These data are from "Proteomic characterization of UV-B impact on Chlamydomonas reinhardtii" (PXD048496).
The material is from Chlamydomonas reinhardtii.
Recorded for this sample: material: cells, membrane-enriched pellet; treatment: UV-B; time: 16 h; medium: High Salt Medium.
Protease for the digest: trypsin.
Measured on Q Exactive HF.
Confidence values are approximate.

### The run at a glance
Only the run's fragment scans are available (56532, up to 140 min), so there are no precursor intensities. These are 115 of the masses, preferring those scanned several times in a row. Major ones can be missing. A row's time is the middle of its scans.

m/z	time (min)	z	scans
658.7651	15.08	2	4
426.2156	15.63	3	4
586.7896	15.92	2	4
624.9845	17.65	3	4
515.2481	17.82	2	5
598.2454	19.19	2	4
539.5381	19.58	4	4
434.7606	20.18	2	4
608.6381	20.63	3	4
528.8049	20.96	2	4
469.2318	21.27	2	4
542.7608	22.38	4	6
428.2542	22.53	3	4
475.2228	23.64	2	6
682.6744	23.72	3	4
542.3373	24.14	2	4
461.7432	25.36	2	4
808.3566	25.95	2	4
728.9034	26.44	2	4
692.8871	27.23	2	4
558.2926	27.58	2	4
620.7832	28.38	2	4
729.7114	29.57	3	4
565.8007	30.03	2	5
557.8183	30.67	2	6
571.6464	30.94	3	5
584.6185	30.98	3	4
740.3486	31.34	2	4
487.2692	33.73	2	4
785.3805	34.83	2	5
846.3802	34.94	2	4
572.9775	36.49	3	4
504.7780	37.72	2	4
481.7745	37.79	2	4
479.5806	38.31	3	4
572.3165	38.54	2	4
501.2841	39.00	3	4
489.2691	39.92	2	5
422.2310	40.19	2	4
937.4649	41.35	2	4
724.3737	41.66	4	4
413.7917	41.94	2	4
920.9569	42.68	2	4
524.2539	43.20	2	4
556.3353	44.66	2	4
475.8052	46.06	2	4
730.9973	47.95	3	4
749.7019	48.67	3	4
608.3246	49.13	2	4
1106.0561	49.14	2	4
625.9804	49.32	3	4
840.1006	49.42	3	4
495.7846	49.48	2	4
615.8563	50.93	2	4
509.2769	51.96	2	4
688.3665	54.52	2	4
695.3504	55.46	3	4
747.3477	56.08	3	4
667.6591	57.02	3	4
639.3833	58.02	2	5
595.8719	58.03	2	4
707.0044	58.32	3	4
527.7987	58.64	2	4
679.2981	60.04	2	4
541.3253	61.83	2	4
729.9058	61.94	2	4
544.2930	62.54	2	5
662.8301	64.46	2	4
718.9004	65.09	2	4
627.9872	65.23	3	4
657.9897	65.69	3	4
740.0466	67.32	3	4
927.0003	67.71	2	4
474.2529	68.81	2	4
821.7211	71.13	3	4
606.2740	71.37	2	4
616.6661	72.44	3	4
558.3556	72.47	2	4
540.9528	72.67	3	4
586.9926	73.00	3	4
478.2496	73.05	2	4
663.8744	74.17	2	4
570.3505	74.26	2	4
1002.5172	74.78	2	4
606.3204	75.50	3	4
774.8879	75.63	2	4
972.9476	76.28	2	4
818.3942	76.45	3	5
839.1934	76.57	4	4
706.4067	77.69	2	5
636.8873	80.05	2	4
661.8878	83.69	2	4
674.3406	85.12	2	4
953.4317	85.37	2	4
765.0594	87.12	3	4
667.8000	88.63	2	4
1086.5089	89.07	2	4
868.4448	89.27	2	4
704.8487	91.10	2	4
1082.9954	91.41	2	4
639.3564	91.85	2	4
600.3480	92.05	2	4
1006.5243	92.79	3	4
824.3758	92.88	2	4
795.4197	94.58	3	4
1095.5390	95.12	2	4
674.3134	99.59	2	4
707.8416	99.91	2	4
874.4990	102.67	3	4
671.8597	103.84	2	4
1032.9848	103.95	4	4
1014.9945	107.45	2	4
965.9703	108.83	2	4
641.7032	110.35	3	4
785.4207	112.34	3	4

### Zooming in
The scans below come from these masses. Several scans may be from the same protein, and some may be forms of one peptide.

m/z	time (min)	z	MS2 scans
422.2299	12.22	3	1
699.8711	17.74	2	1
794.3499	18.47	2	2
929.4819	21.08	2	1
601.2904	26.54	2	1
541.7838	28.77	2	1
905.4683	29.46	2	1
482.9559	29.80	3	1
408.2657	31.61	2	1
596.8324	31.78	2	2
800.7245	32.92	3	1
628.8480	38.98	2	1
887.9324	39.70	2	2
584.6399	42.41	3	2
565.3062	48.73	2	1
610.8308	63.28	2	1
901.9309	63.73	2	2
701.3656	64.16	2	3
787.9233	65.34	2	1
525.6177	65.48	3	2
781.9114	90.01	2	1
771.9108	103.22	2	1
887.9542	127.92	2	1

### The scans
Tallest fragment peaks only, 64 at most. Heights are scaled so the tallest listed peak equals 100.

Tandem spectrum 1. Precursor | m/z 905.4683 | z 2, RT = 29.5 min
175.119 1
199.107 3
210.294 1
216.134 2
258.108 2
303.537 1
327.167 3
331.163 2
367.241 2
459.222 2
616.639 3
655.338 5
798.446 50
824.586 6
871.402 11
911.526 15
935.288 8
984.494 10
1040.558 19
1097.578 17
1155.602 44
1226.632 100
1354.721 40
Shortlist:
1. [Formyl]-VAQEKADELPTTNPIR | 85%
Fragment matches: y1 at 175.119 | y7 at 798.446 | y8 at 911.526 | y9 at 1040.558 | y10 at 1155.602 | y11 at 1226.632 | y12 at 1354.721 | b2 at 199.107 | b3 at 327.167 | b6 at 655.338 | y3-H2O at 367.241 | int(QE) at 258.108

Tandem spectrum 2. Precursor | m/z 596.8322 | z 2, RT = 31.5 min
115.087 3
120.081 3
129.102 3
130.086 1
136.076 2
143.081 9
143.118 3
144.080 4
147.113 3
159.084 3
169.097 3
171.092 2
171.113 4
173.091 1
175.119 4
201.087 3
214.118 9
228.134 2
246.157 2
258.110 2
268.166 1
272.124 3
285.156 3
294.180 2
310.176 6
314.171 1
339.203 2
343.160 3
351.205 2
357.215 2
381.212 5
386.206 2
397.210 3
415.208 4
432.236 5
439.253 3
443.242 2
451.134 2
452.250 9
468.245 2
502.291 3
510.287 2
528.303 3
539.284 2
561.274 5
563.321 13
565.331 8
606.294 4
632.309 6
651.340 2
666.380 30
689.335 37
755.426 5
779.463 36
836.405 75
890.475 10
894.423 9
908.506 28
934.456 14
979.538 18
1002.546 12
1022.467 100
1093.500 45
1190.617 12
Shortlist:
1. AAAAELTLAAYK | 99%
Fragment matches: y1 at 147.113 | y2 at 310.176 | y3 at 381.212 | y4 at 452.250 | y5 at 565.331 | y6 at 666.380 | y7 at 779.463 | y8 at 908.506 | y9 at 979.538 | b2 at 143.081 | b3 at 214.118 | b4 at 285.156 | y1-H2O at 129.102 | y1-NH3 at 130.086 | a2 at 115.087 | int(AAE) at 272.124 | int(AEL) at 314.171 | int(AAAE) at 343.160 | int(TLAA) at 357.215 | immonium Y at 136.076

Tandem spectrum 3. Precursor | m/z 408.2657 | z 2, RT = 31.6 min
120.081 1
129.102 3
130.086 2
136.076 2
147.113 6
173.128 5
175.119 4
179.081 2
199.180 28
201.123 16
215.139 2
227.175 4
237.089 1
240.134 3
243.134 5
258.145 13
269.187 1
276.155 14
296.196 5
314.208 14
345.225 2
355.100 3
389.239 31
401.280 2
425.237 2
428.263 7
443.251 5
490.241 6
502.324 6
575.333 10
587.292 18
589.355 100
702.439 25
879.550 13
Shortlist:
1. LISILEK | 90%
2. IISLLEK | 10%
These differ only by I and L, which have the same mass.
Fragment matches under the best match: y1 at 147.113 | y2 at 276.155 | y3 at 389.239 | y4 at 502.324 | y5 at 589.355 | y6 at 702.439 | b2 at 227.175 | b3 at 314.208 | y1-H2O at 129.102 | y1-NH3 at 130.086 | y2-H2O at 258.145 | b3-H2O at 296.196 | a2 at 199.180 | int(IS-CO) at 173.128 | int(IS) at 201.123 | int(LE-CO) at 215.139 | int(LE) at 243.134 | int(SILE) at 443.251

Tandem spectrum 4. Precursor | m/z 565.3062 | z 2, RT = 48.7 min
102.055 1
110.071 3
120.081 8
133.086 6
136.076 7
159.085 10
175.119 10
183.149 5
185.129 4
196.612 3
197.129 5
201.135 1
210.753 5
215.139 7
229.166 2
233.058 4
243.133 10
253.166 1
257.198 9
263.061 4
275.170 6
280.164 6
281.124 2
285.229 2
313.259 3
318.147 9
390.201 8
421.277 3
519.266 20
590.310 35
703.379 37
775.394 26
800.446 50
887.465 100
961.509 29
Shortlist:
1. LESPLAALC[Carbamidomethyl]R | 99%
Fragment matches: y1 at 175.119 | y4 at 519.266 | y5 at 590.310 | y6 at 703.379 | y7 at 800.446 | y8 at 887.465 | b2 at 243.133 | a2 at 215.139 | int(LA) at 185.129 | immonium E at 102.055

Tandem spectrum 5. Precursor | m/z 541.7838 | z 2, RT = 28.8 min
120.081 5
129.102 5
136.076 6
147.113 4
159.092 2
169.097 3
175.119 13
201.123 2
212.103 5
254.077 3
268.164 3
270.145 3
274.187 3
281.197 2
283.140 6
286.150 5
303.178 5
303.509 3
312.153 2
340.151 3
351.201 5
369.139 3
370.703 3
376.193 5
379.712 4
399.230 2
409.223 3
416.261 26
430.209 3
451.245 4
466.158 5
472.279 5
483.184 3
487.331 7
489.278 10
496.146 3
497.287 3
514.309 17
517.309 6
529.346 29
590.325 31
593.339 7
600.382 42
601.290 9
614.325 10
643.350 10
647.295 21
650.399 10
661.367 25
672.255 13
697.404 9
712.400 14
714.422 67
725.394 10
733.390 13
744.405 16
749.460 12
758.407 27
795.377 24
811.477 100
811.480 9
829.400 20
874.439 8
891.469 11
Shortlist:
1. [Formyl]-ENPNALLQR | 90%
Fragment matches: y1 at 175.119 | y2 at 303.178 | y3 at 416.261 | y4 at 529.346 | y5 at 600.382 | y6 at 714.422 | y7 at 811.480 | b3 at 369.139 | b4 at 483.184 | y2-NH3 at 286.150 | y3-NH3 at 399.230 | y6-NH3 at 697.404 | b2-H2O at 254.077 | b4-NH3 at 466.158 | int(PNA) at 283.140

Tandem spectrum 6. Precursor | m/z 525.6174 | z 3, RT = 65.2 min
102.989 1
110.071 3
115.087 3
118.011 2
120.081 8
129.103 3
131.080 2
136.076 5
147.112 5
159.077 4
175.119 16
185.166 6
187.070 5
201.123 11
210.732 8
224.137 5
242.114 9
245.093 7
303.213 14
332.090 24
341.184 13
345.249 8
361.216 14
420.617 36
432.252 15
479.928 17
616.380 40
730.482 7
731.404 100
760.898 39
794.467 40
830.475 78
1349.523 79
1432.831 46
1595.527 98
Shortlist:
1. ASTVADSIVDALEKR | 99%
Fragment matches: y1 at 175.119 | y2 at 303.213 | y3 at 432.252 | y5 at 616.380 | y6 at 731.404 | y7 at 830.475 | b2 at 159.077 | b3-H2O at 242.114 | b4-H2O at 341.184 | a2 at 131.080

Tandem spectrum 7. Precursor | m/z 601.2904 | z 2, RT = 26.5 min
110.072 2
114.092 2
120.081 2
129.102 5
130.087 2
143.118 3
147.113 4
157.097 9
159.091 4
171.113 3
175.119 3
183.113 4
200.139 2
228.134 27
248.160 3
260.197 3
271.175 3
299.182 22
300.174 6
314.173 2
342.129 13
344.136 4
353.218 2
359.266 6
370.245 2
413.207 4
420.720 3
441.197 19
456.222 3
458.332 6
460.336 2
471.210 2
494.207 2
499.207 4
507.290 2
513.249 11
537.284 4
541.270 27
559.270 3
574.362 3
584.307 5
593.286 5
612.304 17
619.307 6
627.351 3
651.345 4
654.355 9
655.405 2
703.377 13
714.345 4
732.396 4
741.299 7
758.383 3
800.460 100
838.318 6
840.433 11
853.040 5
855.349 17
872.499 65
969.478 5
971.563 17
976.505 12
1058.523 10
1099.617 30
Shortlist:
1. [Formyl]-FWHNQNVTK | 35%
Fragment matches: y1 at 147.113 | y2 at 248.160 | y6 at 703.377 | y7 at 840.433 | y7++ at 420.720 | b3 at 499.207 | b5 at 741.299 | b6 at 855.349 | y1-H2O at 129.102 | y1-NH3 at 130.087 | b2-H2O at 344.136 | b6-NH3 at 838.318 | a3 at 471.210 | immonium H at 110.072 | immonium F at 120.081 | immonium W at 159.091

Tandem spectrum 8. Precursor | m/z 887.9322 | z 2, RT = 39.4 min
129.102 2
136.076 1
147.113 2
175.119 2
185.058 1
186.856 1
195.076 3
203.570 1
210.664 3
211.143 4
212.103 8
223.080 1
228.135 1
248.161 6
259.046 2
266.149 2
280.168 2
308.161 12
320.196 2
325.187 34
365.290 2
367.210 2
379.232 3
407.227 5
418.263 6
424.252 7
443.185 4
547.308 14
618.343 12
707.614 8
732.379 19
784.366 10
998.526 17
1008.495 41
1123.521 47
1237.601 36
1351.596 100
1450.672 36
Shortlist:
1. NPLVNNDFENAEGLTK | 99%
Fragment matches: y1 at 147.113 | y2 at 248.161 | y4 at 418.263 | y5 at 547.308 | y6 at 618.343 | y7 at 732.379 | y9 at 1008.495 | y10 at 1123.521 | y12 at 1351.596 | y13 at 1450.672 | b2 at 212.103 | b3 at 325.187 | b4 at 424.252 | y1-H2O at 129.102 | b2-NH3 at 195.076 | b3-NH3 at 308.161 | b4-NH3 at 407.227 | int(PL) at 211.143 | int(VNND) at 443.185

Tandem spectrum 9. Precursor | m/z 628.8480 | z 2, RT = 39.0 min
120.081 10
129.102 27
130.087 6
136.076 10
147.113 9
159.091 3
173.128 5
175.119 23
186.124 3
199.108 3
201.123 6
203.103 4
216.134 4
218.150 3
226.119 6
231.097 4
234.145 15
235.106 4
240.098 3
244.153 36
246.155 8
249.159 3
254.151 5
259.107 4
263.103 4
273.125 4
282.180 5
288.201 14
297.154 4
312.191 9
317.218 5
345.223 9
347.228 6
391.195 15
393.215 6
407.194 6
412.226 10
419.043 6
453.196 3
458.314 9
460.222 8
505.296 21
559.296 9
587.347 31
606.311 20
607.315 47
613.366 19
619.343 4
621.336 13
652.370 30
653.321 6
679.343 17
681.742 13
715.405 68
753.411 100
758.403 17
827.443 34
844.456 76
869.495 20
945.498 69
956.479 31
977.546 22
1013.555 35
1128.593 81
Shortlist:
1. KDFITFGTLSK | 99%
Fragment matches: y1 at 147.113 | y2 at 234.145 | y3 at 347.228 | y5 at 505.296 | y6 at 652.370 | y7 at 753.411 | y9 at 1013.555 | y10 at 1128.593 | b3 at 391.195 | y1-H2O at 129.102 | y1-NH3 at 130.087 | b2-H2O at 226.119 | a2 at 216.134 | int(TFGT) at 407.194 | immonium F at 120.081

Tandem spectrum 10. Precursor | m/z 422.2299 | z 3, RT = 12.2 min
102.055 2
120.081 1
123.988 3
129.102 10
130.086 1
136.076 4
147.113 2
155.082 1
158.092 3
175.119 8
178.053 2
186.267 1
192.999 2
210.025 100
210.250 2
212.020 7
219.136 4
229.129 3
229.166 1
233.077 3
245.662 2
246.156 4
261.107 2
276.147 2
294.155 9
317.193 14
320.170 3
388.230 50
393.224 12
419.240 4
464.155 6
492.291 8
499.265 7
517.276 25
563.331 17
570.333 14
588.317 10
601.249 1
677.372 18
Shortlist:
1. GVHVVANAEAAAR | 99%
Fragment matches: y1 at 175.119 | y2 at 246.156 | y3 at 317.193 | y4 at 388.230 | y5 at 517.276 | b3 at 294.155 | b4 at 393.224 | b5 at 492.291 | b6 at 563.331 | b7 at 677.372 | y1-NH3 at 158.092 | y2-NH3 at 229.129 | y5-H2O at 499.265 | b3-H2O at 276.147 | a2 at 129.102 | immonium E at 102.055

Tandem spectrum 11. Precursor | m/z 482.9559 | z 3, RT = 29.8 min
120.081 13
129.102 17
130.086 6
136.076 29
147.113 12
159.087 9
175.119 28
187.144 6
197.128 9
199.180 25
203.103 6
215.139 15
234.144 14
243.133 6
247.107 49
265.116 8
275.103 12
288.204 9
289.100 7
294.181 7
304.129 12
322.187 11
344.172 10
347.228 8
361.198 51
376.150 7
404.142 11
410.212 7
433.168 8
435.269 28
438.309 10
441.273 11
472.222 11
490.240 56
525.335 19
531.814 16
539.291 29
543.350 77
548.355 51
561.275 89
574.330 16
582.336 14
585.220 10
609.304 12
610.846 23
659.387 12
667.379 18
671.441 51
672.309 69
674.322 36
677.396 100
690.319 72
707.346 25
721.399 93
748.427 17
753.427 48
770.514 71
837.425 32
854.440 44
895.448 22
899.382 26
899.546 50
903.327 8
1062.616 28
Shortlist:
1. LLGTYEVKPVLSK | 99%
Fragment matches: y1 at 147.113 | y2 at 234.144 | y3 at 347.228 | y5 at 543.350 | y6 at 671.441 | y7 at 770.514 | y8 at 899.546 | y9 at 1062.616 | y9++ at 531.814 | y10++ at 582.336 | y11++ at 610.846 | y12++ at 667.379 | y1-H2O at 129.102 | y1-NH3 at 130.086 | y4-NH3++ at 215.139 | y5-H2O at 525.335 | y8-H2O++ at 441.273 | a2 at 199.180 | int(KPVL) at 438.309 | immonium Y at 136.076

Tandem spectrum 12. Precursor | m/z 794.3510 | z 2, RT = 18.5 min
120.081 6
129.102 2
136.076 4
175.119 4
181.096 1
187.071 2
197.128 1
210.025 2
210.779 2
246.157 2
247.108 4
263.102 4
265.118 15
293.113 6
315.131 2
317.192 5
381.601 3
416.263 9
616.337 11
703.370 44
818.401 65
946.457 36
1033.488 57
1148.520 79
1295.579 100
Shortlist:
1. EYFDSQDSAEVAAR | 99%
Fragment matches: y1 at 175.119 | y2 at 246.157 | y3 at 317.192 | y4 at 416.263 | y6 at 616.337 | y7 at 703.370 | y8 at 818.401 | y9 at 946.457 | y10 at 1033.488 | y11 at 1148.520 | y12 at 1295.579 | b2 at 293.113 | a2 at 265.118 | int(FD) at 263.102 | immonium F at 120.081 | immonium Y at 136.076

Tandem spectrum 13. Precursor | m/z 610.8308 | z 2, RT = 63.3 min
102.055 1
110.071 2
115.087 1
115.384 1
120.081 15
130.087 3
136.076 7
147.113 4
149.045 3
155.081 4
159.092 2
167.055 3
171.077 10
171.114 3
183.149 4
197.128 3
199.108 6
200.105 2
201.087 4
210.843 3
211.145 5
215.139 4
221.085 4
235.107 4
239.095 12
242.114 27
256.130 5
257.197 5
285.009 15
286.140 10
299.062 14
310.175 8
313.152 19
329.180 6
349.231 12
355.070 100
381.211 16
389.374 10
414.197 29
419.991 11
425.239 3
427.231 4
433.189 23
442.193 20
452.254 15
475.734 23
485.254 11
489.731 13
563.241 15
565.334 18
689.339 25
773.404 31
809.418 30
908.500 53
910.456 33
Compared with scan 2, this peptide measures about 28.00 Da heavier. The peaks in common include that scan's y1, y2, y3, y4, y5 and y8. Moved by the same mass: that scan's b2 to 171.077, b3 to 242.114, b4 to 313.152.
Shortlist:
1. [Formyl]-AAAAELTLAAYK | 90%
Fragment matches: y1 at 147.113 | y2 at 310.175 | y3 at 381.211 | y4 at 452.254 | y5 at 565.334 | y8 at 908.500 | b2 at 171.077 | b3 at 242.114 | b4 at 313.152 | b5 at 442.193 | y1-NH3 at 130.087 | a5 at 414.197 | immonium E at 102.055 | immonium Y at 136.076

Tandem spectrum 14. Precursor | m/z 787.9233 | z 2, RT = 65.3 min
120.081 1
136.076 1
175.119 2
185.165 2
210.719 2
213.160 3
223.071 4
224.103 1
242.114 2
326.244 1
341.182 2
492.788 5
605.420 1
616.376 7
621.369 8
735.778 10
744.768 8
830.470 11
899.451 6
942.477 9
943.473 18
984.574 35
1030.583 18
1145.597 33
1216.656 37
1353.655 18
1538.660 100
Same neutral mass as scan 6, in a different charge state and at about the same time. The peaks in common include that scan's y1, y5 and y7.
Shortlist:
1. ASTVADSIVDALEKR | 90%
Fragment matches: y1 at 175.119 | y5 at 616.376 | y7 at 830.470 | y9 at 1030.583 | y10 at 1145.597 | y11 at 1216.656 | b3-H2O at 242.114 | b4-H2O at 341.182

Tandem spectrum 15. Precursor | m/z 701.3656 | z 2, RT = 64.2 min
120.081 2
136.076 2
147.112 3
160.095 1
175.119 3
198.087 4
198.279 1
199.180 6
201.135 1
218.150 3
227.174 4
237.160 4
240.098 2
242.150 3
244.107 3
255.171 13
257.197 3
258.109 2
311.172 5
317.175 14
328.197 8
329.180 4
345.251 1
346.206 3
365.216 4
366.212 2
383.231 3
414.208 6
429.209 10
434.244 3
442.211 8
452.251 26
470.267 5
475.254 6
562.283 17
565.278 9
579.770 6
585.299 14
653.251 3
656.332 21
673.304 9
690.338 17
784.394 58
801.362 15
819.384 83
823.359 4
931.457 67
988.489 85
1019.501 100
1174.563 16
Shortlist:
1. [Formyl]-ILQSIEQSEQAK | 90%
Fragment matches: y1 at 147.112 | y2 at 218.150 | y3 at 346.206 | y4 at 475.254 | y5 at 562.283 | y6 at 690.338 | y7 at 819.384 | y9 at 1019.501 | b2 at 255.171 | b3 at 383.231 | b4 at 470.267 | y3-H2O at 328.197 | y3-NH3 at 329.180 | y6-NH3 at 673.304 | y7-H2O at 801.362 | y10-H2O++ at 565.278 | b2-H2O at 237.160 | b3-H2O at 365.216 | b4-H2O at 452.251 | a2 at 227.174 | int(EQ-H2O) at 240.098 | int(LQ) at 242.150 | int(EQ) at 258.109

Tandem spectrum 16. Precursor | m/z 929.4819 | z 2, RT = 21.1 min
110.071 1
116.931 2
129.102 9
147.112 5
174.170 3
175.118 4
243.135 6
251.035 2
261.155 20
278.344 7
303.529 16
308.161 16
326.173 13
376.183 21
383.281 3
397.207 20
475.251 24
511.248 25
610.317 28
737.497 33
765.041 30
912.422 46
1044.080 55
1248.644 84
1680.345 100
Shortlist:
1. [Gln->pyro-Glu]-QTIANVTTKQESVVDNK | 99%
Fragment matches: y1 at 147.112 | y2 at 261.155 | y3 at 376.183 | y4 at 475.251 | y11 at 1248.644 | b3 at 326.173 | b4 at 397.207 | b5 at 511.248 | b6 at 610.317 | y1-H2O at 129.102 | b3-H2O at 308.161

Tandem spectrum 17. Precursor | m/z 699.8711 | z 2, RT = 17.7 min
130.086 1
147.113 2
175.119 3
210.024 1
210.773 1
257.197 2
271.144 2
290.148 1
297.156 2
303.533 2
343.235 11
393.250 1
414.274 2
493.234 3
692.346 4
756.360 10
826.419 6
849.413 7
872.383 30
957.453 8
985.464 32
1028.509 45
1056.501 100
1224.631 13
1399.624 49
Shortlist:
1. [Formyl]-SGSNLRDNLAPVK | 30%
Fragment matches: y1 at 147.113 | y3 at 343.235 | y4 at 414.274 | b8 at 872.383 | b9 at 985.464 | b9++ at 493.234 | b10 at 1056.501 | y1-NH3 at 130.086 | a10 at 1028.509

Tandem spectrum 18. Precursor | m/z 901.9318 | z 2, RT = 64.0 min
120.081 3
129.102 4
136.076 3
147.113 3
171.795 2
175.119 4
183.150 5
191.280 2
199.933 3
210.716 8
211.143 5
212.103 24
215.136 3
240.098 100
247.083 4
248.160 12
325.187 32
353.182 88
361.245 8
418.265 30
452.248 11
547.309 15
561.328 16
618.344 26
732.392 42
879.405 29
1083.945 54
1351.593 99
Compared with scan 8, this peptide measures about 28.00 Da heavier. Recurring here: scan 8's y1, y2, y4, y5, y6, y7 and y12. Shifted by that mass: that scan's b2 to 240.098, b3 to 353.182, b4 to 452.248.
Shortlist:
1. [Formyl]-NPLVNNDFENAEGLTK | 85%
Fragment matches: y1 at 147.113 | y2 at 248.160 | y3 at 361.245 | y4 at 418.265 | y5 at 547.309 | y6 at 618.344 | y7 at 732.392 | y12 at 1351.593 | b2 at 240.098 | b3 at 353.182 | b4 at 452.248 | y1-H2O at 129.102 | a2 at 212.103 | a3 at 325.187 | int(PL-CO) at 183.150 | int(PL) at 211.143 | immonium F at 120.081

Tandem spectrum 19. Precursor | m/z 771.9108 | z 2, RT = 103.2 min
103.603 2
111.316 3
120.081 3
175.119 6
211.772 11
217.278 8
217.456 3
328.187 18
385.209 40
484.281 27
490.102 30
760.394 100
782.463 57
Shortlist:
1. [Formyl]-SVLGVEAVAAAVSDAR | 40%
Fragment matches: y1 at 175.119 | y8 at 760.394 | b3 at 328.187 | b4 at 385.209 | b5 at 484.281

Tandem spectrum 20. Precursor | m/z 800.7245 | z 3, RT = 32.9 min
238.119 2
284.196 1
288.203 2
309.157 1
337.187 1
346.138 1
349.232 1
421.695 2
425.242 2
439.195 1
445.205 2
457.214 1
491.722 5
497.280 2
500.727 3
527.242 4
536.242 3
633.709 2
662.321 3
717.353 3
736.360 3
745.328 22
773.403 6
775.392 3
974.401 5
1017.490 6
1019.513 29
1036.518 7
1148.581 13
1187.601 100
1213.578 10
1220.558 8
Shortlist:
1. MRDEAAAPASAAAPAPFLTEEQR | 90%
Fragment matches: y6 at 775.392 | y8 at 1019.513 | y10 at 1187.601 | b7 at 745.328 | b8++ at 421.695 | b9++ at 457.214 | b10++ at 500.727 | b11++ at 536.242 | b13 at 1213.578 | b10-H2O++ at 491.722 | b11-H2O++ at 527.242 | int(APAP) at 337.187

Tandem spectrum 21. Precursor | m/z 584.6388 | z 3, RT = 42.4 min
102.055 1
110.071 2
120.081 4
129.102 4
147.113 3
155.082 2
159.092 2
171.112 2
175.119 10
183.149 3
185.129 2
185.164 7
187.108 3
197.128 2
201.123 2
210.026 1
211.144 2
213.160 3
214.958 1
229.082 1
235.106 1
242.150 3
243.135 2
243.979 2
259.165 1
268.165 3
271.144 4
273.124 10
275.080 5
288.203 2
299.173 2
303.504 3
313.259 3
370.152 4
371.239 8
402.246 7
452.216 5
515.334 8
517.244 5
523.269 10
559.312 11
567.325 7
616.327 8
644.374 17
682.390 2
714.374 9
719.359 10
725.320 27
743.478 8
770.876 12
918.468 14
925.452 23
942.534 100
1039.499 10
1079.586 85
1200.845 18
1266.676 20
Shortlist:
1. LVNC[Carbamidomethyl]WHGGALELGAVR | 90%
Fragment matches: y1 at 175.119 | y4 at 402.246 | y5 at 515.334 | y6 at 644.374 | y10 at 942.534 | y11 at 1079.586 | b2 at 213.160 | a2 at 185.164 | int(LG) at 171.112 | int(AL) at 185.129 | int(GAL) at 242.150 | int(LE) at 243.135 | int(NC[Carbamidomethyl]) at 275.080 | int(GGAL) at 299.173 | immonium E at 102.055 | immonium H at 110.071 | immonium W at 159.092

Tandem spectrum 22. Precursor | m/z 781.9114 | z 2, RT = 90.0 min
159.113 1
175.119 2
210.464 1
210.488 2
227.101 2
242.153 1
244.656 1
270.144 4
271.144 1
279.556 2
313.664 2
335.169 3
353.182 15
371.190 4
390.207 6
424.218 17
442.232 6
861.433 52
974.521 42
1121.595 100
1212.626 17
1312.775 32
Shortlist:
1. [Formyl]-LQTAFLTQIESQR | 90%
Fragment matches: y1 at 175.119 | y3 at 390.207 | y7 at 861.433 | y8 at 974.521 | y9 at 1121.595 | b2 at 270.144 | b3 at 371.190 | b4 at 442.232 | b3-H2O at 353.182 | b4-H2O at 424.218 | a2 at 242.153

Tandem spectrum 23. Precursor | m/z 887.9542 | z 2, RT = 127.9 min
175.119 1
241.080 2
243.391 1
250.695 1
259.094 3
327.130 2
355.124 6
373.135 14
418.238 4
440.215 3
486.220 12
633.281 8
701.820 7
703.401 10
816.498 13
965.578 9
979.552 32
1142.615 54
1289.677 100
Shortlist:
1. [Formyl]-TENIFYYLATIATAR | 85%
Fragment matches: y1 at 175.119 | y4 at 418.238 | y7 at 703.401 | y8 at 816.498 | y9 at 979.552 | y10 at 1142.615 | y11 at 1289.677 | b2 at 259.094 | b3 at 373.135 | b4 at 486.220 | b5 at 633.281 | b2-H2O at 241.080 | b3-H2O at 355.124 | int(YY) at 327.130 | int(YYL) at 440.215

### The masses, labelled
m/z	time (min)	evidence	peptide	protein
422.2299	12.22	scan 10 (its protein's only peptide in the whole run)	GVHVVANAEAAAR	Metallo-beta-lactamase domain-containing protein (A8II58) (rests on one peptide)
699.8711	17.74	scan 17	[Formyl]-SGSNLRDNLAPVK (only a guess)	rps3, if the peptide is right
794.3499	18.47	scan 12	EYFDSQDSAEVAAR	MI domain-containing protein (A0A2K3DG12)
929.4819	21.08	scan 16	[Gln->pyro-Glu]-QTIANVTTKQESVVDNK	a variant or close relative of rps3
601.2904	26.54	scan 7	[Formyl]-FWHNQNVTK (only a guess)	rps3, if the peptide is right
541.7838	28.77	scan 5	[Formyl]-ENPNALLQR	rps3
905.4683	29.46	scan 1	[Formyl]-VAQEKADELPTTNPIR	erb14
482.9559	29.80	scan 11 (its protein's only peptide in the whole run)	LLGTYEVKPVLSK	Uncharacterized protein (A0A2K3DSZ0) (rests on one peptide)
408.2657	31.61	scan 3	LISILEK	rps3
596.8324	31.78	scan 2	AAAAELTLAAYK	erb14
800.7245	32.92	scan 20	MRDEAAAPASAAAPAPFLTEEQR	MI domain-containing protein (A0A2K3DG12)
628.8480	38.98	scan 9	KDFITFGTLSK	rps3
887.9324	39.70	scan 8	NPLVNNDFENAEGLTK	rps3
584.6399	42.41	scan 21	LVNC[Carbamidomethyl]WHGGALELGAVR	MI domain-containing protein (A0A2K3DG12)
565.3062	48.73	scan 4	LESPLAALC[Carbamidomethyl]R	SET domain-containing protein (A0A2K3DJ23)
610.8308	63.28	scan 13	[Formyl]-AAAAELTLAAYK	erb14
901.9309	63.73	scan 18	[Formyl]-NPLVNNDFENAEGLTK	rps3
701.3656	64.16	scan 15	[Formyl]-ILQSIEQSEQAK	erb14
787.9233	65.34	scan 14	ASTVADSIVDALEKR	rps3
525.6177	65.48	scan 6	ASTVADSIVDALEKR	rps3
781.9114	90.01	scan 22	[Formyl]-LQTAFLTQIESQR	rps3
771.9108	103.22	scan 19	[Formyl]-SVLGVEAVAAAVSDAR (only a guess)	TRAM domain-containing protein (A0A2K3D379), if the peptide is right
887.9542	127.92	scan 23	[Formyl]-TENIFYYLATIATAR	rps3

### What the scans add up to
- Scans 1, 2, 13 and 15: 3 peptides of 14-3-3-like protein (erb14, Q7X7A7). These scans cover residues 67-78 and 147-174 of its 247 residues.
- Scans 3, 5, 6, 8, 9, 14, 16, 18, 22 and 23: 8 peptides of Small ribosomal subunit protein uS3c (rps3, Q08365) or of its close relatives. Scans 7 and 17 may belong here too.
- Scans 12, 20 and 21: 3 peptides of MI domain-containing protein (CHLRE_09g415800v5, A0A2K3DG12). These scans cover residues 1-23, 471-484 and 609-624 of its 760 residues.